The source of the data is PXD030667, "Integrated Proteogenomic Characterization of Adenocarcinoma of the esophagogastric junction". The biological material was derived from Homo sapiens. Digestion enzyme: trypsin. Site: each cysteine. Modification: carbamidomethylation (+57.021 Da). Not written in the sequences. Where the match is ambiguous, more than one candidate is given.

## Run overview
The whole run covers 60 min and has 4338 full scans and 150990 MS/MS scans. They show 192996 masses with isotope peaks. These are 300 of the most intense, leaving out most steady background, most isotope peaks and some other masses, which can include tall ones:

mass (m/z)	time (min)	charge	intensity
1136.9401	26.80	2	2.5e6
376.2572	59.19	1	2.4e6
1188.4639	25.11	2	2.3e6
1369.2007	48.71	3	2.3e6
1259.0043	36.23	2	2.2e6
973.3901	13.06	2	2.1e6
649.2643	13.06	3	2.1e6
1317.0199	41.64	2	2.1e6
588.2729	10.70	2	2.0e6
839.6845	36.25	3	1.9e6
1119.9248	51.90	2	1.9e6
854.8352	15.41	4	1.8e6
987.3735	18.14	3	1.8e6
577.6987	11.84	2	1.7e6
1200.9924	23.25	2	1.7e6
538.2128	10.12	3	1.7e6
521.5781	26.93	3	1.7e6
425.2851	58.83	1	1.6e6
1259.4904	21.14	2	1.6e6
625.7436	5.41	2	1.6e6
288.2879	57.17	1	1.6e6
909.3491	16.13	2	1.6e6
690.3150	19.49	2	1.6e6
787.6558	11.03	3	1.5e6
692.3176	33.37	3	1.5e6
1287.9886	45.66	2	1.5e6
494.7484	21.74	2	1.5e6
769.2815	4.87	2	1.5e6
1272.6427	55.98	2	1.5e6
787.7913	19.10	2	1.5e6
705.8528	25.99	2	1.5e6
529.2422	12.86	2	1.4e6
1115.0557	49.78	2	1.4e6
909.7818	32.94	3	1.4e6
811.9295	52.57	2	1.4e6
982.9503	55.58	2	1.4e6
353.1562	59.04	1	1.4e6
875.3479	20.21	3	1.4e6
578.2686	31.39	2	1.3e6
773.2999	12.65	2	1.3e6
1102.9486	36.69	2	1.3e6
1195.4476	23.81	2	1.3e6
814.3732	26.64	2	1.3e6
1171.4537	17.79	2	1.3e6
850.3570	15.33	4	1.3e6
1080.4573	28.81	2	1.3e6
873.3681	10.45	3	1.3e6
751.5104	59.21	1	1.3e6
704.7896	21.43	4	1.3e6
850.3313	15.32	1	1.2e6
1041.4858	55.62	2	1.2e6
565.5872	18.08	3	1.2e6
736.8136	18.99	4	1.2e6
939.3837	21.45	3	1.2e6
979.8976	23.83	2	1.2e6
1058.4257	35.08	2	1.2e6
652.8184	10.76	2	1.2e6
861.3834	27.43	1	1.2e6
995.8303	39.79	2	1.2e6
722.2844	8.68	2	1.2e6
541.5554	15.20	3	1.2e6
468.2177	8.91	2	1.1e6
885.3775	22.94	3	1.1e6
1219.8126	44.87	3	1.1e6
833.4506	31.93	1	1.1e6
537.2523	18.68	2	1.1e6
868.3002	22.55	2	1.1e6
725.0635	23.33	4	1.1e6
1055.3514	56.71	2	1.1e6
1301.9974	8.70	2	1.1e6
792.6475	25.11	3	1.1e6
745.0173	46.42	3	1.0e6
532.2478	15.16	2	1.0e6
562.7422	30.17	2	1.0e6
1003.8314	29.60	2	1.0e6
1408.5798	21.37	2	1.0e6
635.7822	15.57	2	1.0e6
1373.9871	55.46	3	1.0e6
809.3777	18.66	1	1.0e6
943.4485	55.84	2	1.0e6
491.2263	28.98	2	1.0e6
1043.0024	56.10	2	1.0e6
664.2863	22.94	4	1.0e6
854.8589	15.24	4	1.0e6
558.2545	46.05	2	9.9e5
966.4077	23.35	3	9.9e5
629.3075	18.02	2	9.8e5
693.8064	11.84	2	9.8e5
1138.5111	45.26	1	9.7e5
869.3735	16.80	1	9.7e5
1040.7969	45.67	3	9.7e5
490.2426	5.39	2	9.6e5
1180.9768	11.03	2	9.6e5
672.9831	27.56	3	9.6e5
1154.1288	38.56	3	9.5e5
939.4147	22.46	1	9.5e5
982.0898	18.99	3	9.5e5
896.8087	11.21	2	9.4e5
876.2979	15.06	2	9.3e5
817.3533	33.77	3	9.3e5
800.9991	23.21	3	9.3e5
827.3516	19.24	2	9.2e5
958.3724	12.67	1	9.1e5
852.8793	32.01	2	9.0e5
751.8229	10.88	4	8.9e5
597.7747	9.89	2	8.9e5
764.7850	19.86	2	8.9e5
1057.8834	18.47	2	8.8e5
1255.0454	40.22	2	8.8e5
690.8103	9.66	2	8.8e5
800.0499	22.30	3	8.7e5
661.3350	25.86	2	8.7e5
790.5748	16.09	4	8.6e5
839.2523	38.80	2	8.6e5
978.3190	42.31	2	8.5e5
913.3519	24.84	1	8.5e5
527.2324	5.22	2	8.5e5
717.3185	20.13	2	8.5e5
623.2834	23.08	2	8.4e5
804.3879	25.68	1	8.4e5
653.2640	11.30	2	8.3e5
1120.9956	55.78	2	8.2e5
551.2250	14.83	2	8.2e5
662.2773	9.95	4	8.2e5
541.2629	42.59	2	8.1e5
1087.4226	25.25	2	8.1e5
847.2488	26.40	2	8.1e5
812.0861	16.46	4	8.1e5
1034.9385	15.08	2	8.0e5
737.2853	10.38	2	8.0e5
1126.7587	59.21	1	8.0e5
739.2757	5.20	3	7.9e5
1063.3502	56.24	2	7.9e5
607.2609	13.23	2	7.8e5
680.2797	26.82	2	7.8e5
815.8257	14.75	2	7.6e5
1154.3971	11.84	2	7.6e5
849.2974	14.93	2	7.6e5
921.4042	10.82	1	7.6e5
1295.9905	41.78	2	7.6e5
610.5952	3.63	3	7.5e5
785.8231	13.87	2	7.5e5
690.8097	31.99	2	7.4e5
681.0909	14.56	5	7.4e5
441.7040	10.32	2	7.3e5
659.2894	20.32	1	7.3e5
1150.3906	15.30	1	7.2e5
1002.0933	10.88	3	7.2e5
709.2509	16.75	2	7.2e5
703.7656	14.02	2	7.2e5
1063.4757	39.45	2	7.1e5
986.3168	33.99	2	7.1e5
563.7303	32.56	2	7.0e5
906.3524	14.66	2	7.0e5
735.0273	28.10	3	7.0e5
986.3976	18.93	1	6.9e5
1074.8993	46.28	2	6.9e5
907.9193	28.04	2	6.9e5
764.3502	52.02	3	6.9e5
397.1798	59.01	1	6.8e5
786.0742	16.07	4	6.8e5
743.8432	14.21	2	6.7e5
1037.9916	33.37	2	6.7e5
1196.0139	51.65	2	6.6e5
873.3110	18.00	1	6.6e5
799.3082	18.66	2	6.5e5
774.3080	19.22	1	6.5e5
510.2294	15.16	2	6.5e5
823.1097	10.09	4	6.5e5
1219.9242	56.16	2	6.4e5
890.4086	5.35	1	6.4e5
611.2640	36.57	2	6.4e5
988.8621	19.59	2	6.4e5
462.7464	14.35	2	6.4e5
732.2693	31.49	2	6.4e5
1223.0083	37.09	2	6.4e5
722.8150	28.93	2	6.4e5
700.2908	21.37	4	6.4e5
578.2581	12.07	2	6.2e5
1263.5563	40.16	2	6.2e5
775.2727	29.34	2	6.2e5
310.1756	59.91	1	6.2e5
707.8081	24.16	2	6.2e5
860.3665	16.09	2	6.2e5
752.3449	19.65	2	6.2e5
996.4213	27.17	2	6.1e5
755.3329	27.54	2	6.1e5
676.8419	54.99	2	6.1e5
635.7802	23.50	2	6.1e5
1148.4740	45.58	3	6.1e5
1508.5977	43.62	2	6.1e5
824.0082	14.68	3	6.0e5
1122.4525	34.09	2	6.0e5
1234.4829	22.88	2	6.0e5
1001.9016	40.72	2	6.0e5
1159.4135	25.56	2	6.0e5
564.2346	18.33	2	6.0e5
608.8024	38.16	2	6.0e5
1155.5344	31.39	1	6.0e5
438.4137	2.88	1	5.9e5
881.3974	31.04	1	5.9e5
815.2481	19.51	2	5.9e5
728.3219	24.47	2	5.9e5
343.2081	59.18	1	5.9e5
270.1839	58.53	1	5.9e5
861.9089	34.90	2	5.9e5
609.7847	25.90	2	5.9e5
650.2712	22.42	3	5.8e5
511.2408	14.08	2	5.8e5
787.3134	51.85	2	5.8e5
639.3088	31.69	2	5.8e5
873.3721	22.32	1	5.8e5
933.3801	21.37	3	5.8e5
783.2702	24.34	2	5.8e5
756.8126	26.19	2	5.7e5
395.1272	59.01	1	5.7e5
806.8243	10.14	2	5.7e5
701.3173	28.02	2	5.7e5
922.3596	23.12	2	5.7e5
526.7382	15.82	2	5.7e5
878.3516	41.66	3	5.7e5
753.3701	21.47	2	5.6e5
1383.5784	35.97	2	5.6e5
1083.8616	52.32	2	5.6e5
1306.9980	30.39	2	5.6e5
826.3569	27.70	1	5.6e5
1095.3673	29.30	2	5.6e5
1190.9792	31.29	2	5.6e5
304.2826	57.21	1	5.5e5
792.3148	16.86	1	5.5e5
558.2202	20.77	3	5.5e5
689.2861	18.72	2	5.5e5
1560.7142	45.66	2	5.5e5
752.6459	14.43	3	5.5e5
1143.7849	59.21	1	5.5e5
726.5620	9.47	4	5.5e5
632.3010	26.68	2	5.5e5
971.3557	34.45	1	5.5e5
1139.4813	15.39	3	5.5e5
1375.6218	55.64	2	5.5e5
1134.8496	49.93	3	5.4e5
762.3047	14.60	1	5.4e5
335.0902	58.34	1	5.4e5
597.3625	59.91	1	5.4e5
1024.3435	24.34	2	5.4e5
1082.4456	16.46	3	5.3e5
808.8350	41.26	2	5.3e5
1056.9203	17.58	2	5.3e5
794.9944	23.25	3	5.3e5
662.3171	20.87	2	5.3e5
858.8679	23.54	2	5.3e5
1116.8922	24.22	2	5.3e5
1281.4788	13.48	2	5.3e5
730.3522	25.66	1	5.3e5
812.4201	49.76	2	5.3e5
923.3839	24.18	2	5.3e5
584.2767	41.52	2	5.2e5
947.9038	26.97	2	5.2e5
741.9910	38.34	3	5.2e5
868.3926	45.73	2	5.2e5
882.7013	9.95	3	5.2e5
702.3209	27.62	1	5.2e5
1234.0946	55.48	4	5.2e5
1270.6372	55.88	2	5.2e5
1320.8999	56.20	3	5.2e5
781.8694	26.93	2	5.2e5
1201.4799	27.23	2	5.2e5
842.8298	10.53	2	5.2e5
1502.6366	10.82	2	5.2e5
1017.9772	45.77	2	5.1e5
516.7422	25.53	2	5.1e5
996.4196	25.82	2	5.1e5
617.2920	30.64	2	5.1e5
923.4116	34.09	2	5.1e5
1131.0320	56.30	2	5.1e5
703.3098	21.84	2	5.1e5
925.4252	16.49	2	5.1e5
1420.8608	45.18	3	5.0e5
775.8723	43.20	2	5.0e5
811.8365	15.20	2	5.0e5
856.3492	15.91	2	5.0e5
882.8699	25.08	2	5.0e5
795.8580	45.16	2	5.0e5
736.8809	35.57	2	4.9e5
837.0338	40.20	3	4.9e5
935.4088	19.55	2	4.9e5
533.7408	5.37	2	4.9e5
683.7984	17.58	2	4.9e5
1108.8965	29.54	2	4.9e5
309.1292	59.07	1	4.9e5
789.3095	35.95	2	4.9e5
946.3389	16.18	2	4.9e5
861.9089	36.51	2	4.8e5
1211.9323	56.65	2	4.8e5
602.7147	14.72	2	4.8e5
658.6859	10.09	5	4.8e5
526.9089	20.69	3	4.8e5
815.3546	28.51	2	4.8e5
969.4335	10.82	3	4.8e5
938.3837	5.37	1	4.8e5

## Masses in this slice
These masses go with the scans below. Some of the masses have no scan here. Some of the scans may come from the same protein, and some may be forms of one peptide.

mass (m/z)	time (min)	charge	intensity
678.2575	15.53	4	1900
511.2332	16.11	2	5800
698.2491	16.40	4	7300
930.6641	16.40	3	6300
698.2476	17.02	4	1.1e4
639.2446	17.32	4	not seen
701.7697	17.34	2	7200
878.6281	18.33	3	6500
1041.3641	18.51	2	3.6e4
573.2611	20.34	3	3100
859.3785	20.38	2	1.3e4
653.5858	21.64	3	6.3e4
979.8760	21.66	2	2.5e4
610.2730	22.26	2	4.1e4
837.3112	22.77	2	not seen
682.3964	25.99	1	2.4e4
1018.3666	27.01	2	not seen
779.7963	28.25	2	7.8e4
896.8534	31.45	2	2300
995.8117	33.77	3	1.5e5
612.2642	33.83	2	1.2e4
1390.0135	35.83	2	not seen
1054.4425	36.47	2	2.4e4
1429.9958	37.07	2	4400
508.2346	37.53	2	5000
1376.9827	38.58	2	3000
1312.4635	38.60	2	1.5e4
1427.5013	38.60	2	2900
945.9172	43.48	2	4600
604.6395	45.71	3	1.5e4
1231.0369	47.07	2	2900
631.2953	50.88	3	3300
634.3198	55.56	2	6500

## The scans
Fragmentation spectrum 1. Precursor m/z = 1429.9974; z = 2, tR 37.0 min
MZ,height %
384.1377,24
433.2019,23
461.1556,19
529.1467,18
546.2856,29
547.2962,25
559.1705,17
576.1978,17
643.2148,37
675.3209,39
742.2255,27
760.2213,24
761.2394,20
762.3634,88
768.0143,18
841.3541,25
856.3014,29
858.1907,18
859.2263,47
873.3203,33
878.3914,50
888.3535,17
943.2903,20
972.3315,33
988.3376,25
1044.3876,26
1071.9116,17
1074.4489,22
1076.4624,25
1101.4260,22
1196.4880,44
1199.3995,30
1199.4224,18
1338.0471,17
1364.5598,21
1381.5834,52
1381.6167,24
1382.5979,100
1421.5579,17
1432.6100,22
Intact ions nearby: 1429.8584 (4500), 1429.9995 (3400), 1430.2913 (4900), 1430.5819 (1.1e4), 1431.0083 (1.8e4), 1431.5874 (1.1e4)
Marked peaks: 433.2019 [y3]; 546.2856 [y4]; 675.3209 [y5]; 762.3634 [y6]; 1044.3876 [y8]; 461.1556 [b5]; 576.1978 [b6]; 1199.3995 [b11]; 559.1705 [b6-NH3]; 873.3203 [b9-H3PO4]; 988.3376 [b10-H3PO4]; 1101.4260 [b11-H3PO4]
Proposed sequence: SGSNDDS[Phospho]DIDIQEDDES[Phospho]DSELEER (tentative); S[Phospho]GSNDDSDIDIQEDDES[Phospho]DSELEER (speculative)
From: Clusterin-associated protein 1 (CLUAP1, Q96AJ1), if the peptide is right

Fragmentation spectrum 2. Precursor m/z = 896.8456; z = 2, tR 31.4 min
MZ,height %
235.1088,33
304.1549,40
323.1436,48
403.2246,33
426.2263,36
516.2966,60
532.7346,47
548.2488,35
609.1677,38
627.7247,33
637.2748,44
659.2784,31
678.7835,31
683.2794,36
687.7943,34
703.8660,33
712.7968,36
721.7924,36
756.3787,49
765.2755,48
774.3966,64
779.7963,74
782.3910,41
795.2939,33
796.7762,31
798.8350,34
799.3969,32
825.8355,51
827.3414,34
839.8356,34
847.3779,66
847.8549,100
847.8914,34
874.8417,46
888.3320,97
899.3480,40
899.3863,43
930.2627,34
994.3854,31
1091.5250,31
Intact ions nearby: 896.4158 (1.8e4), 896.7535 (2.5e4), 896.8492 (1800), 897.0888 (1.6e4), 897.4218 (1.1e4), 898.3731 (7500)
Marked peaks: nothing assigned
Proposed sequence: no peptide assigned

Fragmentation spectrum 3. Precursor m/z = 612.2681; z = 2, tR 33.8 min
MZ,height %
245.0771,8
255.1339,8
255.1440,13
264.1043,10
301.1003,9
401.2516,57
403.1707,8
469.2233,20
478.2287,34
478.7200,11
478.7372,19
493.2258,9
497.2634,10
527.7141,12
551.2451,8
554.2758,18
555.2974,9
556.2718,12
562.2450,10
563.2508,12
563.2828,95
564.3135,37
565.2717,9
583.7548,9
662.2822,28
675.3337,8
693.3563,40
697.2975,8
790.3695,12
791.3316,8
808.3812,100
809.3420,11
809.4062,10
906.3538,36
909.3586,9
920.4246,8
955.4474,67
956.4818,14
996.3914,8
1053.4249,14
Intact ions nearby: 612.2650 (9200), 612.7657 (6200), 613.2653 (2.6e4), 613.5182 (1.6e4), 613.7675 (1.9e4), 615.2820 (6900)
Marked peaks: 662.2822 [y5]; 791.3316 [y6]; 906.3538 [y7]; 1053.4249 [y8]; 583.7548 [y9++]; 562.2450 [b5]; 401.2516 [y4-H3PO4]; 564.3135 [y5-H3PO4]; 693.3563 [y6-H3PO4]; 808.3812 [y7-H3PO4]; 955.4474 [y8-H3PO4]; 478.2287 [y8-H3PO4++]; 563.2828 [parent-H3PO4++]; 245.0771 [int. DE]
Proposed sequence: GLFDEYGS[Phospho]KK (firm)
From: Endoplasmin (HSP90B1, P14625) (or a close relative)

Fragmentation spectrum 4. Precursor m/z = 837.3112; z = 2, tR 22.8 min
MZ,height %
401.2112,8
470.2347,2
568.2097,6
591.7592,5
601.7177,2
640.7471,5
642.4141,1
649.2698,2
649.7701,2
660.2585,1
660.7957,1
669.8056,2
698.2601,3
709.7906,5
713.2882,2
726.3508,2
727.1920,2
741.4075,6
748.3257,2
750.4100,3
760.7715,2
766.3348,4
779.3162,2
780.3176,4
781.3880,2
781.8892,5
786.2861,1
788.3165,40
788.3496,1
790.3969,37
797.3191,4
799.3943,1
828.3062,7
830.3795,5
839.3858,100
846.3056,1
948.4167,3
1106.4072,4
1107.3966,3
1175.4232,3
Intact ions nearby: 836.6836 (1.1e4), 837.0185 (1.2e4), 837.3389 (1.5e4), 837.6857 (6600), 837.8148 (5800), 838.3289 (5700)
Marked peaks: 401.2112 [y3]; 568.2097 [y4]; 846.3056 [y6]; 640.7471 [y9++]; 698.2601 [y10++]; 713.2882 [b5]; 828.3062 [b6]; 1106.4072 [b8]; 470.2347 [y4-H3PO4]; 748.3257 [y6-H3PO4]; 591.7592 [y9-H3PO4++]; 649.2698 [y10-H3PO4++]; 1175.4232 [b9-H3PO4]; 788.3165 [parent-H3PO4++]; 649.7701 [y10-H3PO4++ 13C]
Proposed sequence: YDDYRDYDS[Phospho]PER (firm)
From: RNA-binding protein 5 (RBM5, P52756)

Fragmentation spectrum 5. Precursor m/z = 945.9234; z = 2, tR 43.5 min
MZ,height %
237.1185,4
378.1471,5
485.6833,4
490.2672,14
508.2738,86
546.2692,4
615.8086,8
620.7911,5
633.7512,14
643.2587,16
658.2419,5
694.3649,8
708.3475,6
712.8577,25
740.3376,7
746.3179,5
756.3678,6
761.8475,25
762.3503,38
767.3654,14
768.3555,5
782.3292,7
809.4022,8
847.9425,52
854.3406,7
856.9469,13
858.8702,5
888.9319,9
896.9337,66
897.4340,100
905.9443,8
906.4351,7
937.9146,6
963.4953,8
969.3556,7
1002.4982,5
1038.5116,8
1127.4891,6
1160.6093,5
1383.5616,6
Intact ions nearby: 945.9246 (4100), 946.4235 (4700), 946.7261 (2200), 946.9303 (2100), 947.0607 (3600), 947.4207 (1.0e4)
Marked peaks: 508.2738 [y4]; 694.3649 [y6]; 809.4022 [y7]; 854.3406 [b6]; 969.3556 [b7]; 1383.5616 [b11]; 490.2672 [y4-H2O]; 858.8702 [y14-H2O++]; 643.2587 [b5-H3PO4]; 633.7512 [b10-H2O++]; 782.3292 [b13-H2O++]; 896.9337 [parent-H3PO4++]; 897.4340 [parent-H3PO4++ 13C]
Proposed sequence: RHS[Phospho]S[Phospho]LIDIDSVPTYK (good)
From: RAS guanyl-releasing protein 2 (RASGRP2, Q7LDG7)

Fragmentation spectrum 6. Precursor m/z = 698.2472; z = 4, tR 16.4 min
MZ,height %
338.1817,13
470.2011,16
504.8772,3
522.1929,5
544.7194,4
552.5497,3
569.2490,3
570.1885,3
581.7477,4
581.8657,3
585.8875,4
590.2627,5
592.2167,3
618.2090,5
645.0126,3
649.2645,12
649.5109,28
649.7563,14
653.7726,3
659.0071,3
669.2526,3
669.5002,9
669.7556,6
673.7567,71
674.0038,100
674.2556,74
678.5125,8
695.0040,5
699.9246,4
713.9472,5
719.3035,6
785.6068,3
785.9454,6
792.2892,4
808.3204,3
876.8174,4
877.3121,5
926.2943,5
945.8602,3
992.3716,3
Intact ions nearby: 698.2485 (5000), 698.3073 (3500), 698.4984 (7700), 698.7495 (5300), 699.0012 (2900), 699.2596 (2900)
Marked peaks: 338.1817 [y2]; 590.2627 [y4]; 719.3035 [y5]; 470.2011 [y7++]; 926.2943 [b15++]; 992.3716 [y17-H3PO4++]; 581.7477 [b10-H3PO4++]; 877.3121 [b15-H3PO4++]; 673.7567 [parent-H3PO4++++]; 674.0038 [parent-H3PO4++++ 13C]; 674.2556 [parent-H3PO4++++ 13C2]
Proposed sequence: RNS[Phospho]DRSEDGYHS[Phospho]DGDYGEHDYR (tentative); RNSDRS[Phospho]EDGYHS[Phospho]DGDYGEHDYR (speculative); RNSDRSEDGY[Phospho]HS[Phospho]DGDYGEHDYR (speculative)
From: RNA-binding protein 5 (RBM5, P52756), if the peptide is right

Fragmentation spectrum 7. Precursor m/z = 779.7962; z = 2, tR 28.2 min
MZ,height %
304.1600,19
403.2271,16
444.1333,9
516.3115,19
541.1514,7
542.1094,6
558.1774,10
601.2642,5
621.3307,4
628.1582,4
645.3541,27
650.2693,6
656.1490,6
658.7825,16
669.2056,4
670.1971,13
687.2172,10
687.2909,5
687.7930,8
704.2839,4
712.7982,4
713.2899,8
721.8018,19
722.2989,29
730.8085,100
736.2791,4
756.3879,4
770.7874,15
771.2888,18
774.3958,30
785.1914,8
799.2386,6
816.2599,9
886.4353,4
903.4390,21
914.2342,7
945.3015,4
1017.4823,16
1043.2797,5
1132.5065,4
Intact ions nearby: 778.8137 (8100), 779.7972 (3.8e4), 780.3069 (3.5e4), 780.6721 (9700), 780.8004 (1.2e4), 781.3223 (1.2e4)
Marked peaks: 304.1600 [y2]; 403.2271 [y3]; 516.3115 [y4]; 645.3541 [y5]; 774.3958 [y6]; 903.4390 [y7]; 1017.4823 [y8]; 1132.5065 [y9]; 736.2791 [y12++]; 542.1094 [b5]; 656.1490 [b6]; 785.1914 [b7]; 914.2342 [b8]; 1043.2797 [b9]; 756.3879 [y6-H2O]; 601.2642 [y10-H3PO4++]; 658.7825 [y11-H3PO4++]; 687.2909 [y12-H3PO4++]; 444.1333 [b5-H3PO4]; 558.1774 [b6-H3PO4]; 687.2172 [b7-H3PO4]; 816.2599 [b8-H3PO4]; 945.3015 [b9-H3PO4]; 628.1582 [a6]; 730.8085 [parent-H3PO4++]; 770.7874 [parent-H2O++]; 771.2888 [parent-NH3++]
Proposed sequence: SGDS[Phospho]DNEEELVER (good)
From: RNA-binding protein 5 (RBM5, P52756)

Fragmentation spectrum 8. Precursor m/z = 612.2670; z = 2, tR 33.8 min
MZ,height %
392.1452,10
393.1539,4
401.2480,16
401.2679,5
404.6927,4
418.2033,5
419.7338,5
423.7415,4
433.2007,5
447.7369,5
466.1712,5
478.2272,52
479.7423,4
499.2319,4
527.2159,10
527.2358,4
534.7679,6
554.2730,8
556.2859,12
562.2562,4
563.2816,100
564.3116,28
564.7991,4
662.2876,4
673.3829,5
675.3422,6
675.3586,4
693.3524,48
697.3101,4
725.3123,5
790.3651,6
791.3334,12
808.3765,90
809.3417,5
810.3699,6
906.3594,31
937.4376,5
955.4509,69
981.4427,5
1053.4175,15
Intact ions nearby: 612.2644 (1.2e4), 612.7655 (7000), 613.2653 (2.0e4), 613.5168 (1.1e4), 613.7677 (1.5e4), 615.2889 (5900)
Same precursor as scan 3 and at about the same time. Shared peaks include scan 3's b5, y5, y6, y7 and y8.
Marked peaks: 499.2319 [y4]; 662.2876 [y5]; 791.3334 [y6]; 906.3594 [y7]; 1053.4175 [y8]; 527.2159 [y8++]; 433.2007 [b4]; 562.2562 [b5]; 725.3123 [b6]; 401.2480 [y4-H3PO4]; 564.3116 [y5-H3PO4]; 693.3524 [y6-H3PO4]; 808.3765 [y7-H3PO4]; 404.6927 [y7-H3PO4++]; 955.4509 [y8-H3PO4]; 478.2272 [y8-H3PO4++]; 534.7679 [y9-H3PO4++]; 563.2816 [parent-H3PO4++]; 392.1452 [int. FDE]
Proposed sequence: GLFDEYGS[Phospho]KK (firm)
From: Endoplasmin (HSP90B1, P14625) (or a close relative)

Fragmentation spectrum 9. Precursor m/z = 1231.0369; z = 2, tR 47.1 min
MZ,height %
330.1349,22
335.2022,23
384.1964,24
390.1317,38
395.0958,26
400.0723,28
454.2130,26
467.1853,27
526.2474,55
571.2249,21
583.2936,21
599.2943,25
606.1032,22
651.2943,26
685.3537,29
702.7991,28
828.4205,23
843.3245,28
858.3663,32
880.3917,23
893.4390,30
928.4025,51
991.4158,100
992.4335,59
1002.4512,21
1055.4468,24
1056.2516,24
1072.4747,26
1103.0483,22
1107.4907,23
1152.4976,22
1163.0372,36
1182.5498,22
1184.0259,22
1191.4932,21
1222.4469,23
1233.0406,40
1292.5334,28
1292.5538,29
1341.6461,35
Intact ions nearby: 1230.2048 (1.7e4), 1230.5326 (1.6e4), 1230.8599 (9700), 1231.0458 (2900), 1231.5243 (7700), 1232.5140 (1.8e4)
Marked peaks: 991.4158 [y8]; 1191.4932 [y10]; 1292.5538 [y11]; 390.1317 [b3]; 928.4025 [b9]; 1341.6461 [b14]; 893.4390 [y8-H3PO4]
Proposed sequence: EMEEAPVAALGATAEPPES[Phospho]PQTR (fair); EMEEAPVAALGATAEPPESPQT[Phospho]R (speculative)
From: FYVE, RhoGEF and PH domain-containing protein 1 (FGD1, P98174)

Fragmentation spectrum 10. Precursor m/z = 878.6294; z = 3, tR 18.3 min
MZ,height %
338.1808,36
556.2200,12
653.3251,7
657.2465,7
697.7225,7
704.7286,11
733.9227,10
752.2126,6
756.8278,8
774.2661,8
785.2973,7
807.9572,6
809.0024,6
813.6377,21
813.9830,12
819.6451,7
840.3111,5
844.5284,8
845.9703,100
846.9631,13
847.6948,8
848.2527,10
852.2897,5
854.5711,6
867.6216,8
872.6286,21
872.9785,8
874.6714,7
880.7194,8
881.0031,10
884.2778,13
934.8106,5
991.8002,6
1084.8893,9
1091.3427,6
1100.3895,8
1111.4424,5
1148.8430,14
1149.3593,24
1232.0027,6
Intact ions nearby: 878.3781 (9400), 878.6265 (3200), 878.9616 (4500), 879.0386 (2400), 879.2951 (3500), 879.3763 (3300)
Marked peaks: 338.1808 [y2]; 1111.4424 [y9]; 556.2200 [y9++]; 884.2778 [b7]; 848.2527 [b14++]; 1091.3427 [b18++]; 1148.8430 [b19++]; 752.2126 [b6-NH3]; 845.9703 [parent-H3PO4+++]; 872.6286 [parent-H2O+++]
Proposed sequence: NSDRS[Phospho]EDGYHS[Phospho]DGDYGEHDYR (speculative); NS[Phospho]DRSEDGYHS[Phospho]DGDYGEHDYR (speculative); NSDRS[Phospho]EDGY[Phospho]HSDGDYGEHDYR (speculative); NS[Phospho]DRSEDGY[Phospho]HSDGDYGEHDYR (speculative)
From: RNA-binding protein 5 (RBM5, P52756)

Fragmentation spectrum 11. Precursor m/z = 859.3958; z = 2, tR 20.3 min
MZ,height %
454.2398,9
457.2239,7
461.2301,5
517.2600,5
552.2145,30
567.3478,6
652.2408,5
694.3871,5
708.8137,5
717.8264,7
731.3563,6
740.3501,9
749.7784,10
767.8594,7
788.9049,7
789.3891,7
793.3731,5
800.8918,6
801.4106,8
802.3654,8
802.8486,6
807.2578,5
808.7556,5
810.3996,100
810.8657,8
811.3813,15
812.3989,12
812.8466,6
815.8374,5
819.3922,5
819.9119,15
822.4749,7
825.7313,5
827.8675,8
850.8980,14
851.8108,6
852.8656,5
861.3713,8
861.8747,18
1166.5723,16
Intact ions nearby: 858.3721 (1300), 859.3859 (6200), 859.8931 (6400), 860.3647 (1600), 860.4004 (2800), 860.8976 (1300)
Marked peaks: 1166.5723 [y11]; 802.8486 [y14++]; 552.2145 [b4]; 454.2398 [b4-H3PO4]; 810.3996 [parent-H3PO4++]; 850.8980 [parent-NH3++]
Proposed sequence: LRS[Phospho]DPGPPTETPSQR (tentative)
From: FYVE, RhoGEF and PH domain-containing protein 1 (FGD1, P98174), if the peptide is right

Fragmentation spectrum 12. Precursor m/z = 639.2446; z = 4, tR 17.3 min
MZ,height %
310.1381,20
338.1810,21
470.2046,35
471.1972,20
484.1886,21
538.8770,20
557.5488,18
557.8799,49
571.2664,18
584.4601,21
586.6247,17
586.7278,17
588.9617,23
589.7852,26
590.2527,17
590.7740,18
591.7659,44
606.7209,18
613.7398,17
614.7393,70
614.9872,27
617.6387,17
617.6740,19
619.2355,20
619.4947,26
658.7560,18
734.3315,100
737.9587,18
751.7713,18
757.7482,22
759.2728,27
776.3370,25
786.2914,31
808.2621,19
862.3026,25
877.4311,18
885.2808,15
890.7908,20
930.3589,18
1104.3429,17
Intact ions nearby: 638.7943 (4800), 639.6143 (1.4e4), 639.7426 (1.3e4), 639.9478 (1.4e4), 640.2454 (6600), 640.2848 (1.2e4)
Marked peaks: 338.1810 [y2]; 776.3370 [y6]; 470.2046 [y7++]; 613.7398 [y10++]; 484.1886 [y12+++]; 557.5488 [y14+++]; 588.9617 [y19++++]; 1104.3429 [b9]; 808.2621 [b14++]; 786.2914 [b7-H3PO4]; 759.2728 [b14-H3PO4++]; 614.7393 [parent-H3PO4++++]; 614.9872 [parent-H3PO4++++ 13C]
Proposed sequence: NSDRS[Phospho]EDGYHSDGDYGEHDYR (tentative); NS[Phospho]DRSEDGYHSDGDYGEHDYR (tentative)
From: RNA-binding protein 5 (RBM5, P52756), if the peptide is right

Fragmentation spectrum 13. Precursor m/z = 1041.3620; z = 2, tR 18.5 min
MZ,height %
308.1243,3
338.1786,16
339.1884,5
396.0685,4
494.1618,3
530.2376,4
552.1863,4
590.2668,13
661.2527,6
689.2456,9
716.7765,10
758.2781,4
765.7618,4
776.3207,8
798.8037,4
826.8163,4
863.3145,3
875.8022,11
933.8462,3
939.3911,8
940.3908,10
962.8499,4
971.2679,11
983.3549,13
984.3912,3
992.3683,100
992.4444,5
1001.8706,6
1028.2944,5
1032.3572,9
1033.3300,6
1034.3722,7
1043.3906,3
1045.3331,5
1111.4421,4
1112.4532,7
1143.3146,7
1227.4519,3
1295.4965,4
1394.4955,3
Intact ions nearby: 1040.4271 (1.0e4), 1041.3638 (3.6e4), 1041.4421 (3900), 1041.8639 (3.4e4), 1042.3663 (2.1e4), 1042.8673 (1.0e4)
Marked peaks: 338.1786 [y2]; 590.2668 [y4]; 776.3207 [y6]; 939.3911 [y7]; 1111.4421 [y9]; 765.7618 [y12++]; 875.8022 [y14++]; 552.1863 [b5]; 689.2456 [b6]; 971.2679 [b8]; 1028.2944 [b9]; 1143.3146 [b10]; 1295.4965 [y11-H3PO4]; 716.7765 [y12-H3PO4++]; 826.8163 [y14-H3PO4++]; 758.2781 [b7-H3PO4]; 1045.3331 [b10-H3PO4]; 661.2527 [a6]; 992.3683 [parent-H3PO4++]; 1032.3572 [parent-H2O++]; 940.3908 [y7 13C]
Proposed sequence: SEDGYHS[Phospho]DGDYGEHDYR (firm)
From: RNA-binding protein 5 (RBM5, P52756)

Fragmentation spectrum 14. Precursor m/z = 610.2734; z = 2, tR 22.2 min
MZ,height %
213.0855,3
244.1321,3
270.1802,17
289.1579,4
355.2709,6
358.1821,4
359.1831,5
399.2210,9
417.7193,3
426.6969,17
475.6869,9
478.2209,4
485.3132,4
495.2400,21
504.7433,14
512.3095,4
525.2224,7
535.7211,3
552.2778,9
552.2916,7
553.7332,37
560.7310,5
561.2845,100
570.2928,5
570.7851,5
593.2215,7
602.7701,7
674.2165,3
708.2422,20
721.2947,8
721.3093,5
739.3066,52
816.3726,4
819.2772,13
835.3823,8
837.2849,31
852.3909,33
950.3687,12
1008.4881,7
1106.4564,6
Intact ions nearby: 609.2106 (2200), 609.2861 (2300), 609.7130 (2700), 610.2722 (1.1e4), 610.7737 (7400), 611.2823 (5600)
Marked peaks: 289.1579 [y2]; 593.2215 [y4]; 708.2422 [y5]; 837.2849 [y6]; 950.3687 [y7]; 475.6869 [y7++]; 525.2224 [y8++]; 1106.4564 [y9]; 553.7332 [y9++]; 270.1802 [b3]; 512.3095 [b5]; 358.1821 [y3-H3PO4]; 495.2400 [y4-H3PO4]; 739.3066 [y6-H3PO4]; 819.2772 [y6-H2O]; 852.3909 [y7-H3PO4]; 426.6969 [y7-H3PO4++]; 1008.4881 [y9-H3PO4]; 504.7433 [y9-H3PO4++]; 561.2845 [parent-H3PO4++]; 399.2210 [int. GVIE]
Proposed sequence: LGVIEDHS[Phospho]NR (firm)
From: Endoplasmin (HSP90B1, P14625) (or a close relative)

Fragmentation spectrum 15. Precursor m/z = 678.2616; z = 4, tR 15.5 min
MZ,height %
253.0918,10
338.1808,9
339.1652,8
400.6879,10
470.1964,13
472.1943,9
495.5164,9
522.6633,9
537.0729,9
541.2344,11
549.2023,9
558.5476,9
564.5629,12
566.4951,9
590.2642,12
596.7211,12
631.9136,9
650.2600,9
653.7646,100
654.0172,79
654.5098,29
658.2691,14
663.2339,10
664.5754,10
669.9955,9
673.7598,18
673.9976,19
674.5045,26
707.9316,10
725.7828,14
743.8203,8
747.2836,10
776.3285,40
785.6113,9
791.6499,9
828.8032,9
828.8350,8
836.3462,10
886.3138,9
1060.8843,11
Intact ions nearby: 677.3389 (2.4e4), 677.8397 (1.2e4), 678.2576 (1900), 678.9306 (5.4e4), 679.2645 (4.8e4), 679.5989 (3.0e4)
Marked peaks: 338.1808 [y2]; 590.2642 [y4]; 776.3285 [y6]; 470.1964 [y7++]; 725.7828 [y12++]; 549.2023 [b9++]; 495.5164 [b12+++]; 828.8032 [b14++]; 886.3138 [b15++]; 664.5754 [b17+++]; 1060.8843 [b18++]; 653.7646 [parent-H3PO4++++]; 673.7598 [parent-H2O++++]; 673.9976 [parent-NH3++++]; 253.0918 [int. HD]; 654.0172 [parent-H3PO4++++ 13C]
Proposed sequence: RNS[Phospho]DRSEDGYHSDGDYGEHDYR (speculative); RNSDRS[Phospho]EDGYHSDGDYGEHDYR (speculative); RNSDRSEDGY[Phospho]HSDGDYGEHDYR (speculative)
From: RNA-binding protein 5 (RBM5, P52756)

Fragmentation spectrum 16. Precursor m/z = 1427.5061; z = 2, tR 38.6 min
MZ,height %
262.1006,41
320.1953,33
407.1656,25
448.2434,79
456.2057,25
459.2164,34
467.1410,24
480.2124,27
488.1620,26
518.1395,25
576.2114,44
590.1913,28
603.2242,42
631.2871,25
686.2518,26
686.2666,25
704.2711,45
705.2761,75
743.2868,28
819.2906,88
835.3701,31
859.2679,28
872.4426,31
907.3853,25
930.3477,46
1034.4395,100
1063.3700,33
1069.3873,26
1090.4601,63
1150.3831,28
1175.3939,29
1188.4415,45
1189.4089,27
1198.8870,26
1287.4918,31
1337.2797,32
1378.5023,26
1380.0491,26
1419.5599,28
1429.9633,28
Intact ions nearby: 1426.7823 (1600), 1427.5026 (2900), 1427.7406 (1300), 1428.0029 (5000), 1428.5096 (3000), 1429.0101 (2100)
Marked peaks: 448.2434 [y4]; 835.3701 [y7]; 1188.4415 [y10]; 1287.4918 [y11]; 576.2114 [b5]; 704.2711 [b6]; 819.2906 [b7]; 1063.3700 [b9]; 1090.4601 [y10-H3PO4]; 686.2666 [b6-H2O]; 930.3477 [b8-H2O]; 1175.3939 [b10-NH3]; 1378.5023 [parent-H3PO4++]; 488.1620 [int. QDED]
Proposed sequence: TEDTEQDEDEEMDVGT[Phospho]DEEEETAK (fair); TEDTEQDEDEEMDVGTDEEEET[Phospho]AK (speculative)
From: Endoplasmin (HSP90B1, P14625)

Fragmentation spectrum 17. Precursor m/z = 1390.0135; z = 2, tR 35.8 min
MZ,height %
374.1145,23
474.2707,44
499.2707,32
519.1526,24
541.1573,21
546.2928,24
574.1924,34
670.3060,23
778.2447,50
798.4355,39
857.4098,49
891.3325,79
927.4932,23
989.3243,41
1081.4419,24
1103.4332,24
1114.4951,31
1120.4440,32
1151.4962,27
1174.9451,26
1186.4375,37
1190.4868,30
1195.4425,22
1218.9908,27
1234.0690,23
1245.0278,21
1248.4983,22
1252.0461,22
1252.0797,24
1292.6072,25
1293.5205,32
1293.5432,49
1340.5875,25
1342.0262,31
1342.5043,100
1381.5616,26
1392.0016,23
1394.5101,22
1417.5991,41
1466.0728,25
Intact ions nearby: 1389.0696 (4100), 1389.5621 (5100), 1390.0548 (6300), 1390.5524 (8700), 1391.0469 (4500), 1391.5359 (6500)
Marked peaks: 546.2928 [y4]; 778.2447 [b8]; 891.3325 [b9]; 1190.4868 [y10-H3PO4]; 989.3243 [b10-NH3]
Proposed sequence: SGSNDDSDIDIQEDDES[Phospho]DSELEER (speculative); SGSNDDSDIDIQEDDESDS[Phospho]ELEER (speculative)
From: Clusterin-associated protein 1 (CLUAP1, Q96AJ1), if the peptide is right

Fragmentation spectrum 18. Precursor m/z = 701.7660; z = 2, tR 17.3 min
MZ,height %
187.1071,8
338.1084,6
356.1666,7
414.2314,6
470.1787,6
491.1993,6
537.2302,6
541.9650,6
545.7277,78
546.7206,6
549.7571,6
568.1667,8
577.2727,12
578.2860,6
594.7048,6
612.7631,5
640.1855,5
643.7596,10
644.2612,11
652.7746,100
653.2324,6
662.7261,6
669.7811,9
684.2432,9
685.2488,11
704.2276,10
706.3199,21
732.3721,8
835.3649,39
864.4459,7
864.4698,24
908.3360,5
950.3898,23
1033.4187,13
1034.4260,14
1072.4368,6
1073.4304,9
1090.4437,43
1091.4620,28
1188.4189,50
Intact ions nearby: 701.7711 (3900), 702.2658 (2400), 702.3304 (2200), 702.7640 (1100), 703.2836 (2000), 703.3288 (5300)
Marked peaks: 577.2727 [y5]; 706.3199 [y6]; 835.3649 [y7]; 950.3898 [y8]; 1188.4189 [y10]; 594.7048 [y10++]; 644.2612 [y11++]; 568.1667 [b5]; 1033.4187 [y9-H3PO4]; 1090.4437 [y10-H3PO4]; 545.7277 [y10-H3PO4++]; 470.1787 [b5-H3PO4]; 187.1071 [a2]; 652.7746 [parent-H3PO4++]; 338.1084 [int. VGT[Phospho]]; 1034.4260 [y9-H3PO4 13C]
Proposed sequence: DVGT[Phospho]DEEEETAK (firm)
From: Endoplasmin (HSP90B1, P14625)

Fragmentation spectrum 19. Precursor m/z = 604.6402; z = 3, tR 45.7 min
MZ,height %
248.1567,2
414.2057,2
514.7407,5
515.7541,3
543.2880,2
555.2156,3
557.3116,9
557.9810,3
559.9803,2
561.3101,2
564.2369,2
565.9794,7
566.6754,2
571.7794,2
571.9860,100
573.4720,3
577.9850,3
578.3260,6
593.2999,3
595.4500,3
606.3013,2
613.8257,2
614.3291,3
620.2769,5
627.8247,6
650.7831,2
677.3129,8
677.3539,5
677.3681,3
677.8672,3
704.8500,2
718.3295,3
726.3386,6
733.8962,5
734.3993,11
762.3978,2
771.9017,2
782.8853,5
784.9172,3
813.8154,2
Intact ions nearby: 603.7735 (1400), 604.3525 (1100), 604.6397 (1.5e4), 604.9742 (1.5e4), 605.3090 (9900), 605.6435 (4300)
Marked peaks: 248.1567 [y2]; 620.2769 [b10++]; 726.3386 [b12++]; 782.8853 [b13++]; 414.2057 [b4-H3PO4]; 514.7407 [b9-H3PO4++]; 555.2156 [b9-NH3++]; 627.8247 [b11-H3PO4++]; 677.3539 [b12-H3PO4++]; 733.8962 [b13-H3PO4++]; 571.9860 [parent-H3PO4+++]
Proposed sequence: S[Phospho]TSRDRLDDIIVLTK (tentative); STS[Phospho]RDRLDDIIVLTK (speculative); ST[Phospho]SRDRLDDIIVLTK (speculative)
From: LysM and putative peptidoglycan-binding domain-containing protein 3 (LYSMD3, Q7Z3D4)

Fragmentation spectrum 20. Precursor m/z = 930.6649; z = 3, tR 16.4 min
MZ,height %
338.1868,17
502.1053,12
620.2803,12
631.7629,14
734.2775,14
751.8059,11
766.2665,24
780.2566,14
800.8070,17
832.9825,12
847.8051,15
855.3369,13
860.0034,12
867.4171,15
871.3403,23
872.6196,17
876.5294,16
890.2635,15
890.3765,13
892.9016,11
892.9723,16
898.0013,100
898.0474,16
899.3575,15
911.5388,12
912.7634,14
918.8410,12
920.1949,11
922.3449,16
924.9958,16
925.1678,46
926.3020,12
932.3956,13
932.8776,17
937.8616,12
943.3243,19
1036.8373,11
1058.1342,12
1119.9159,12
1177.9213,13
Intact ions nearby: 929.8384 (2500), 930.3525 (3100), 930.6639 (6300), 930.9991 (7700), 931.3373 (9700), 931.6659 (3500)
Marked peaks: 338.1868 [y2]; 926.3020 [b15++]; 1177.9213 [b20-H3PO4++]; 898.0013 [parent-H3PO4+++]; 924.9958 [parent-NH3+++]
Proposed sequence: RNS[Phospho]DRSEDGYHS[Phospho]DGDYGEHDYR (speculative); RNSDRS[Phospho]EDGYHS[Phospho]DGDYGEHDYR (speculative); RNSDRSEDGY[Phospho]HS[Phospho]DGDYGEHDYR (speculative); RNSDRS[Phospho]EDGY[Phospho]HSDGDYGEHDYR (speculative)
From: RNA-binding protein 5 (RBM5, P52756), if the peptide is right

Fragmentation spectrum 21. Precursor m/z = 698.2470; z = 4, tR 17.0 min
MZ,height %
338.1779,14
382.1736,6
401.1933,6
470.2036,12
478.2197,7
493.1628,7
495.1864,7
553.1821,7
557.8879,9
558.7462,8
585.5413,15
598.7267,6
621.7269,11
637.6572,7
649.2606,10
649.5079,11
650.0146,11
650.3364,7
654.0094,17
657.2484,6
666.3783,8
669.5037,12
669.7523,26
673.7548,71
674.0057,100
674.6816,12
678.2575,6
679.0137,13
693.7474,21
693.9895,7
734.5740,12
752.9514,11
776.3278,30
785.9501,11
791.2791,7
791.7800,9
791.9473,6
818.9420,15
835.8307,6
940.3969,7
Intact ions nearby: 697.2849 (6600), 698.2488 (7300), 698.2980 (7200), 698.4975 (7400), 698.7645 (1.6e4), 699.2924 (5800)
Marked peaks: 338.1779 [y2]; 776.3278 [y6]; 470.2036 [y7++]; 657.2484 [y11++]; 835.8307 [y14++]; 553.1821 [b4]; 493.1628 [b11+++]; 621.7269 [b10-H3PO4++]; 791.2791 [b13-H3PO4++]; 673.7548 [parent-H3PO4++++]; 693.7474 [parent-H2O++++]; 693.9895 [parent-NH3++++]; 674.0057 [parent-H3PO4++++ 13C]; 791.7800 [b13-H3PO4++ 13C]
Proposed sequence: RNS[Phospho]DRS[Phospho]EDGYHSDGDYGEHDYR (tentative); RNS[Phospho]DRSEDGY[Phospho]HSDGDYGEHDYR (speculative); RNSDRS[Phospho]EDGY[Phospho]HSDGDYGEHDYR (speculative)
From: RNA-binding protein 5 (RBM5, P52756)

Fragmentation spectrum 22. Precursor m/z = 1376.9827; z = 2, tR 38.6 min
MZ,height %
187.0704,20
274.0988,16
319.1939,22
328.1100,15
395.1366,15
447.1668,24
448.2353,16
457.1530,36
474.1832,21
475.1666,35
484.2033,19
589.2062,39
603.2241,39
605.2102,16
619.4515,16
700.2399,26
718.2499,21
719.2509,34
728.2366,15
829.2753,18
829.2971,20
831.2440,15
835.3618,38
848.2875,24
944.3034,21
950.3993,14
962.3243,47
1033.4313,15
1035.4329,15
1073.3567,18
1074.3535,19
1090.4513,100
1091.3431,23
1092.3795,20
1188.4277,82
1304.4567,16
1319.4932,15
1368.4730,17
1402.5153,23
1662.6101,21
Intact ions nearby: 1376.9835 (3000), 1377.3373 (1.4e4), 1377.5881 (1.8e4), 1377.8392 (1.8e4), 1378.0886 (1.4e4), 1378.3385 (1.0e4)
Against scan 18, the neutral mass is about 1350.43 Da heavier. The peaks in common include that scan's y7, y8 and y10.
Marked peaks: 319.1939 [y3]; 448.2353 [y4]; 835.3618 [y7]; 950.3993 [y8]; 1188.4277 [y10]; 1402.5153 [y12]; 1662.6101 [y14]; 475.1666 [b4]; 603.2241 [b5]; 718.2499 [b6]; 962.3243 [b8]; 1091.3431 [b9]; 1033.4313 [y9-H3PO4]; 1090.4513 [y10-H3PO4]; 328.1100 [b3-H2O]; 457.1530 [b4-H2O]; 700.2399 [b6-H2O]; 829.2753 [b7-H2O]; 944.3034 [b8-H2O]; 1073.3567 [b9-H2O]; 1074.3535 [b9-NH3]; 1368.4730 [parent-NH3++]; 474.1832 [int. DTEQ]
Proposed sequence: EDTEQDEDEEMDVGT[Phospho]DEEEETAK (firm)
From: Endoplasmin (HSP90B1, P14625)

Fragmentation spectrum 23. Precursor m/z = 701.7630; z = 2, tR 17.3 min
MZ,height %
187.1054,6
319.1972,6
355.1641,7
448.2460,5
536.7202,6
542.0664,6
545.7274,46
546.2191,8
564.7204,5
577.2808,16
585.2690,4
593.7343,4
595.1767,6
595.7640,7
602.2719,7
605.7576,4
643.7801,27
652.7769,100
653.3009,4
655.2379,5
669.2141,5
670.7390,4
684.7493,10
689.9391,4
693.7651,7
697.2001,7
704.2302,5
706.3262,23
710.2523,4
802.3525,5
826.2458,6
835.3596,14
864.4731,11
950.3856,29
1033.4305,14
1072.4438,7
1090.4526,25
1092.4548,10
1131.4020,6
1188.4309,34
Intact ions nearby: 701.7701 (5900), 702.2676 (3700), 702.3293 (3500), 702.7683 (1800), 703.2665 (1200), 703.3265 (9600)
The same precursor as scan 18 and at about the same time. Shared peaks include that scan's y5, y6, y7, y8 and y10.
Marked peaks: 319.1972 [y3]; 448.2460 [y4]; 577.2808 [y5]; 706.3262 [y6]; 835.3596 [y7]; 950.3856 [y8]; 1131.4020 [y9]; 1188.4309 [y10]; 697.2001 [b6]; 826.2458 [b7]; 1033.4305 [y9-H3PO4]; 1090.4526 [y10-H3PO4]; 545.7274 [y10-H3PO4++]; 355.1641 [b4-H3PO4]; 187.1054 [a2]; 669.2141 [a6]; 652.7769 [parent-H3PO4++]
Proposed sequence: DVGT[Phospho]DEEEETAK (firm)
From: Endoplasmin (HSP90B1, P14625)

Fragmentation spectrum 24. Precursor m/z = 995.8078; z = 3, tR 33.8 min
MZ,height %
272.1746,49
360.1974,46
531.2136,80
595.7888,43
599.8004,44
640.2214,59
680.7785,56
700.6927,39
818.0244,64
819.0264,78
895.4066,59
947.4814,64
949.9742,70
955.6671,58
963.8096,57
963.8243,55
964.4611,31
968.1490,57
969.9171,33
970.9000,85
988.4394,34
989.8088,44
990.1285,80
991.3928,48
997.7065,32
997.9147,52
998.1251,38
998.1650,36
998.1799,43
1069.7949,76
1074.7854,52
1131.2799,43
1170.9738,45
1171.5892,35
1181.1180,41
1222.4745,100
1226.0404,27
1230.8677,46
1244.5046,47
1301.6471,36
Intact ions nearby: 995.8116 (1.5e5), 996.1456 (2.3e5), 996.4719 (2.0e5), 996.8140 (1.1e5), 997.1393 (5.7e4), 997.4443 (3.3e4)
Marked peaks: nothing assigned
Proposed sequence: not identified

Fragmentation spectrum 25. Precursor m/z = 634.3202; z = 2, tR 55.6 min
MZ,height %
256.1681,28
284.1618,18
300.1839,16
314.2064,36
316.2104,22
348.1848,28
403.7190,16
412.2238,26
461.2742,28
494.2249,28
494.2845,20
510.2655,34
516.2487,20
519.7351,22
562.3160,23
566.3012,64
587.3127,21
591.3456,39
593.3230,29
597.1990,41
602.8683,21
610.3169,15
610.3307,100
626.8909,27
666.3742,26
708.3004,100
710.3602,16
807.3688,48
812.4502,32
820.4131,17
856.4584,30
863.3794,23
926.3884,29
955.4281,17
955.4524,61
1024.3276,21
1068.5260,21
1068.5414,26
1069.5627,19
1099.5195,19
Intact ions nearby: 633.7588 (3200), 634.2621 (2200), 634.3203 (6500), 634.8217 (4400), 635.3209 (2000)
Marked peaks: 708.3004 [y6]; 807.3688 [y7]; 314.2064 [b3]; 461.2742 [b4]; 412.2238 [y4-H3PO4]; 610.3307 [y6-H3PO4]; 856.4584 [y8-H3PO4]
Proposed sequence: SILFVPTS[Phospho]APR (fair); SILFVPT[Phospho]SAPR (speculative)
From: Endoplasmin (HSP90B1, P14625)

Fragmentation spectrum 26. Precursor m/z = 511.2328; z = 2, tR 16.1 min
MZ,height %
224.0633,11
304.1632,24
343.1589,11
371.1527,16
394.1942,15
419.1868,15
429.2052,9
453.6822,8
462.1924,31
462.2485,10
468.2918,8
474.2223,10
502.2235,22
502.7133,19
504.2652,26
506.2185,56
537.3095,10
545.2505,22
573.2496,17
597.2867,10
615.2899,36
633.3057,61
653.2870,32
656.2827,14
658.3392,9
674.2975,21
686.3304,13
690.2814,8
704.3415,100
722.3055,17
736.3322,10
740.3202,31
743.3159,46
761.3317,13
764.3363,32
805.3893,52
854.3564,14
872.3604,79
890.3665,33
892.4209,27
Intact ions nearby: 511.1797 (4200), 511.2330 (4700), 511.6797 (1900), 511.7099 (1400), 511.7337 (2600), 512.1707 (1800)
Marked peaks: 504.2652 [y4]; 633.3057 [y5]; 704.3415 [y6]; 805.3893 [y7]; 892.4209 [y8]; 761.3317 [b7]; 890.3665 [b8]; 615.2899 [y5-H2O]; 686.3304 [y6-H2O]; 394.1942 [y7-H2O++]; 371.1527 [b4-H2O]; 743.3159 [b7-H2O]; 872.3604 [b8-H2O]
Proposed sequence: ESTAEKDEL (firm)
From: Endoplasmin (HSP90B1, P14625) (or a close relative)

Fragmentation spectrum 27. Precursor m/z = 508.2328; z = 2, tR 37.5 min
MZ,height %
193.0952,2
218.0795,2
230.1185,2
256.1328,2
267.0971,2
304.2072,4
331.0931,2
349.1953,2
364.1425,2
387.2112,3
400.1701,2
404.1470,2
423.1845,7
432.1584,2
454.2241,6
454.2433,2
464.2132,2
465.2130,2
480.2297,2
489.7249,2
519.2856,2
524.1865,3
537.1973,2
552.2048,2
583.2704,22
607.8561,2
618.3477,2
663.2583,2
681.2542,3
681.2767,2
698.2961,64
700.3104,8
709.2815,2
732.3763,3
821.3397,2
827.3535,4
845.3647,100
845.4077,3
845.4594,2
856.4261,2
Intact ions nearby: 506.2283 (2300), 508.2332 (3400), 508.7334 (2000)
Compared with scan 8, this peptide measures about 208.07 Da lighter. Moved by the same mass, divided by the ion's charge: that scan's y5 to 454.2241 (y4 here), y6 to 583.2704 (y5 here), y7 to 698.2961 (y6 here), y8 to 845.3647 (y7 here), y8++ to 423.1845 (y7++ here).
Marked peaks: 454.2241 [y4]; 583.2704 [y5]; 698.2961 [y6]; 845.3647 [y7]; 423.1845 [y7++]; 827.3535 [y7-H2O]
Proposed sequence: GLFDEYGSK (good)
From: Endoplasmin (HSP90B1, P14625) (or a close relative)

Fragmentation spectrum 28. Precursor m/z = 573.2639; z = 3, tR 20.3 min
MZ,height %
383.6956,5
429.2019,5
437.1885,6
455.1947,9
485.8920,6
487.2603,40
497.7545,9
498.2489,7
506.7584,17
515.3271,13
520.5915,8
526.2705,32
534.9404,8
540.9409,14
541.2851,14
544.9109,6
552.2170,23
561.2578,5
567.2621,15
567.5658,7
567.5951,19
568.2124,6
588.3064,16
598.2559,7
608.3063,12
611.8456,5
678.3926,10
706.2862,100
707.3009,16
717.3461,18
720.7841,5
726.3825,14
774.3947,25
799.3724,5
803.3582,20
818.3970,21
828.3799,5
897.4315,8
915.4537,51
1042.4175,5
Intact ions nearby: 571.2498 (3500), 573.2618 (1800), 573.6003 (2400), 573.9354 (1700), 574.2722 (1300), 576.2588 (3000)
Marked peaks: 487.2603 [y4]; 588.3064 [y5]; 717.3461 [y6]; 818.3970 [y7]; 915.4537 [y8]; 506.7584 [y9++]; 437.1885 [b3]; 552.2170 [b4]; 706.2862 [b6]; 803.3582 [b7]; 897.4315 [y8-H2O]; 497.7545 [y9-H2O++]; 498.2489 [y9-NH3++]; 526.2705 [y10-H2O++]; 608.3063 [b6-H3PO4]; 567.2621 [parent-H2O+++]; 567.5951 [parent-NH3+++]
Proposed sequence: LRS[Phospho]DPGPPTETPSQR (firm)
From: FYVE, RhoGEF and PH domain-containing protein 1 (FGD1, P98174)

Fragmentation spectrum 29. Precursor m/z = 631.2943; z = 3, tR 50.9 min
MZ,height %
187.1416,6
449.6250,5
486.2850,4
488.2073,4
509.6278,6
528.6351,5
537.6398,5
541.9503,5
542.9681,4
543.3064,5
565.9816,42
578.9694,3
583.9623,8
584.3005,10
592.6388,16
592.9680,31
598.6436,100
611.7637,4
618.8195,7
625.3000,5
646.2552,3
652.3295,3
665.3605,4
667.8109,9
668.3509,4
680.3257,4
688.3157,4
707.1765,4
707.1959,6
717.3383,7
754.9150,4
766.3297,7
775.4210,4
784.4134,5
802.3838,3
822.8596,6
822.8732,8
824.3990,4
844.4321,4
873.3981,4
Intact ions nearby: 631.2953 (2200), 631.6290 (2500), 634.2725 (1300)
Marked peaks: 486.2850 [y12+++]; 541.9503 [y13+++]; 707.1765 [b5]; 766.3297 [b12++]; 822.8732 [b13++]; 873.3981 [b14++]; 667.8109 [b11-H3PO4++]; 717.3383 [b12-H3PO4++]; 824.3990 [b14-H3PO4++]; 598.6436 [parent-H3PO4+++]; 625.3000 [parent-H2O+++]
Proposed sequence: S[Phospho]TS[Phospho]RDRLDDIIVLTK (speculative); S[Phospho]T[Phospho]SRDRLDDIIVLTK (speculative); ST[Phospho]S[Phospho]RDRLDDIIVLTK (speculative); NSKVES[Phospho]STRNNFMGLK (speculative)
From: LysM and putative peptidoglycan-binding domain-containing protein 3 (LYSMD3, Q7Z3D4), if the peptide is right

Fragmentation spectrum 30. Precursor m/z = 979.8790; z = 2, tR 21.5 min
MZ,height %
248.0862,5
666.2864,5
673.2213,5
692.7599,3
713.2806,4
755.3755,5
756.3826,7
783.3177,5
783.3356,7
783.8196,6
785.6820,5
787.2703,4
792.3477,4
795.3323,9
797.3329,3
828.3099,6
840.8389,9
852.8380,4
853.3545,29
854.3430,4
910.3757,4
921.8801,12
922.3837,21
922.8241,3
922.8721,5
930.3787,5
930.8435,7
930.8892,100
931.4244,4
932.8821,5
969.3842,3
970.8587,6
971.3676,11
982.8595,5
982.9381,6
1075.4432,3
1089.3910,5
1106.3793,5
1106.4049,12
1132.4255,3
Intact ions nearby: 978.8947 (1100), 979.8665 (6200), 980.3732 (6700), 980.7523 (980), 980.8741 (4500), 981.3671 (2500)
Relative to scan 4, the neutral mass is about 285.14 Da heavier. Shared peaks include scan 4's b5, b6 and b8. Shifted by that mass, divided by the ion's charge: that scan's y4 to 853.3545 (y6 here), y9++ to 783.3177 (y11++ here), y10++ to 840.8389 (y12++ here).
Marked peaks: 853.3545 [y6]; 783.3177 [y11++]; 840.8389 [y12++]; 713.2806 [b5]; 828.3099 [b6]; 1106.4049 [b8]; 755.3755 [y6-H3PO4]; 1089.3910 [b8-NH3]; 930.8892 [parent-H3PO4++]; 970.8587 [parent-H2O++]; 971.3676 [parent-NH3++]; 783.8196 [y11++ 13C]
Proposed sequence: YDDYRDYDS[Phospho]PERER (good)
From: RNA-binding protein 5 (RBM5, P52756)

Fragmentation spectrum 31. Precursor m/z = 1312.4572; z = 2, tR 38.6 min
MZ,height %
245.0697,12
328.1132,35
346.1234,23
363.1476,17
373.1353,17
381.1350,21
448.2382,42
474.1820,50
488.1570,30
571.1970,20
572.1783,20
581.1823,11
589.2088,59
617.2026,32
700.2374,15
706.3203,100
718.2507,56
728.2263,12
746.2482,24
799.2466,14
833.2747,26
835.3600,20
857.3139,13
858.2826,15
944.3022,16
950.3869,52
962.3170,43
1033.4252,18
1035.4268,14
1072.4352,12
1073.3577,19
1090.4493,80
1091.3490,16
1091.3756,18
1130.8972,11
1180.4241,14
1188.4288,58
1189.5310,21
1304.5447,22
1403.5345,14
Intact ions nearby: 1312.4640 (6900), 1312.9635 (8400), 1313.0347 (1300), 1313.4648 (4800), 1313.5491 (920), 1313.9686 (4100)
Compared with scan 22, this peptide measures about 129.05 Da lighter. Recurring here: scan 22's y4, y7, y8 and y10. Shifted by that mass: that scan's b4 to 346.1234 (b3 here), b5 to 474.1820 (b4 here), b6 to 589.2088 (b5 here), b8 to 833.2747 (b7 here).
Marked peaks: 448.2382 [y4]; 706.3203 [y6]; 835.3600 [y7]; 950.3869 [y8]; 1188.4288 [y10]; 346.1234 [b3]; 474.1820 [b4]; 589.2088 [b5]; 718.2507 [b6]; 833.2747 [b7]; 962.3170 [b8]; 1033.4252 [y9-H3PO4]; 1090.4493 [y10-H3PO4]; 1189.5310 [y11-H3PO4]; 1304.5447 [y12-H3PO4]; 1130.8972 [y19-H2O++]; 328.1132 [b3-H2O]; 571.1970 [b5-H2O]; 572.1783 [b5-NH3]; 700.2374 [b6-H2O]; 944.3022 [b8-H2O]; 1073.3577 [b9-H2O]; 373.1353 [int. EQD]; 488.1570 [int. QDED]
Proposed sequence: DTEQDEDEEMDVGT[Phospho]DEEEETAK (firm)
From: Endoplasmin (HSP90B1, P14625)

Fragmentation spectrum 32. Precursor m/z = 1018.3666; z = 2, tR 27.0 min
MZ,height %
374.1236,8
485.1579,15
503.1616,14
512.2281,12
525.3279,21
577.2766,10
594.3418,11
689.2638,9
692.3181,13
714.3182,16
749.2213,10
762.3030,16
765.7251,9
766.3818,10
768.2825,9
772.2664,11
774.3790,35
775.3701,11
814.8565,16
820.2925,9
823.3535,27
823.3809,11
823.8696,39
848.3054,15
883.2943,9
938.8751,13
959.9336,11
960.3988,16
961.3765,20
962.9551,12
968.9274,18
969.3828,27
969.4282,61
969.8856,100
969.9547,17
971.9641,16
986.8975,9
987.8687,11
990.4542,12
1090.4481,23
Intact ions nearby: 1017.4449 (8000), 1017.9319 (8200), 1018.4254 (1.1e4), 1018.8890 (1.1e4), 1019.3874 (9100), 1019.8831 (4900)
Marked peaks: 374.1236 [b3]; 503.1616 [b4]; 749.2213 [b6]; 848.3054 [b7]; 768.2825 [y6-H2O]; 1090.4481 [y10-H3PO4]; 485.1579 [b4-H2O]; 969.3828 [parent-H3PO4++]
Proposed sequence: EDEEMDVGTDEEEET[Phospho]AK (speculative); EDEEMDVGT[Phospho]DEEEETAK (speculative)
From: Endoplasmin (HSP90B1, P14625), if the peptide is right

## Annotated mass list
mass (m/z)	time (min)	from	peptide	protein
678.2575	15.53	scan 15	RNS[Phospho]DRSEDGYHSDGDYGEHDYR (site uncertain)	RBM5
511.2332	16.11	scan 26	ESTAEKDEL	HSP90B1 (or a close relative)
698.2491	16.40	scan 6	RNS[Phospho]DRSEDGYHS[Phospho]DGDYGEHDYR (only a guess)	RBM5, if the peptide is right
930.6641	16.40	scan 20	RNS[Phospho]DRSEDGYHS[Phospho]DGDYGEHDYR (only a guess)	RBM5, if the peptide is right
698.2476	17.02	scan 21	RNS[Phospho]DRS[Phospho]EDGYHSDGDYGEHDYR (site uncertain)	RBM5
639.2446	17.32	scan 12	NSDRS[Phospho]EDGYHSDGDYGEHDYR (only a guess)	RBM5, if the peptide is right
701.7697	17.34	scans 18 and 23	DVGT[Phospho]DEEEETAK	HSP90B1
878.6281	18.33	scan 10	NSDRS[Phospho]EDGYHS[Phospho]DGDYGEHDYR (site uncertain)	RBM5
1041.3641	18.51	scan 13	SEDGYHS[Phospho]DGDYGEHDYR	RBM5
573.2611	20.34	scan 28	LRS[Phospho]DPGPPTETPSQR	FGD1
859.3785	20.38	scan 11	LRS[Phospho]DPGPPTETPSQR (uncertain)	FGD1, if the peptide is right
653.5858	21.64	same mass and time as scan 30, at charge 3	YDDYRDYDS[Phospho]PERER	RBM5
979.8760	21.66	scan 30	YDDYRDYDS[Phospho]PERER	RBM5
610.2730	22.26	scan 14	LGVIEDHS[Phospho]NR	HSP90B1 (or a close relative)
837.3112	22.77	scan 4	YDDYRDYDS[Phospho]PER	RBM5
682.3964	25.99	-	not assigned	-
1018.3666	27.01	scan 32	EDEEMDVGTDEEEET[Phospho]AK (only a guess)	HSP90B1, if the peptide is right
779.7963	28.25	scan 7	SGDS[Phospho]DNEEELVER	RBM5
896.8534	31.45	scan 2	not assigned	-
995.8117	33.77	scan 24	not assigned	-
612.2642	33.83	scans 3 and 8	GLFDEYGS[Phospho]KK	HSP90B1 (or a close relative)
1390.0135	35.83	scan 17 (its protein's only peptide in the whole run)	SGSNDDSDIDIQEDDES[Phospho]DSELEER (only a guess)	CLUAP1, if the peptide is right (rests on one peptide)
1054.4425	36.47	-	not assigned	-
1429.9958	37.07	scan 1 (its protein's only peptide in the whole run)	SGSNDDS[Phospho]DIDIQEDDES[Phospho]DSELEER (only a guess)	CLUAP1, if the peptide is right (rests on one peptide)
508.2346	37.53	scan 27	GLFDEYGSK	HSP90B1 (or a close relative)
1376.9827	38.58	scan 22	EDTEQDEDEEMDVGT[Phospho]DEEEETAK	HSP90B1
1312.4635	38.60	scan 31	DTEQDEDEEMDVGT[Phospho]DEEEETAK	HSP90B1
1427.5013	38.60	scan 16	TEDTEQDEDEEMDVGT[Phospho]DEEEETAK (site uncertain)	HSP90B1
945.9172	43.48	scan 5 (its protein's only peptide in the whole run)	RHS[Phospho]S[Phospho]LIDIDSVPTYK	RASGRP2 (rests on one peptide)
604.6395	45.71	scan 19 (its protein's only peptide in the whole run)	S[Phospho]TSRDRLDDIIVLTK (site uncertain)	LYSMD3 (rests on one peptide)
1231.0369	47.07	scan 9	EMEEAPVAALGATAEPPES[Phospho]PQTR (site uncertain)	FGD1
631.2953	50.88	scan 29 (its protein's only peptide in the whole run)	S[Phospho]TS[Phospho]RDRLDDIIVLTK (only a guess)	LYSMD3, if the peptide is right (rests on one peptide)
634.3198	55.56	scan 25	SILFVPTS[Phospho]APR (site uncertain)	HSP90B1

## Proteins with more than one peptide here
- Scans 3, 8, 14, 16, 18, 22, 23, 25, 26, 27 and 31: 9 peptides of Endoplasmin (HSP90B1, P14625). These scans cover residues 385-405, 494-503 and 771-803 of its 803 residues. 4 of the peptides could also come from a close relative. Scan 32 may belong here too.
- Scans 4, 7, 10, 13, 15, 21 and 30: 6 peptides of RNA-binding protein 5 (RBM5, P52756). These scans cover residues 51-64, 67-88 and 621-633 of its 815 residues. Scans 6, 12 and 20 may belong here too.
- Scans 9 and 28: 2 peptides of FYVE, RhoGEF and PH domain-containing protein 1 (FGD1, P98174). These scans cover residues 133-147 and 936-958 of its 961 residues. Scan 11 may belong here too.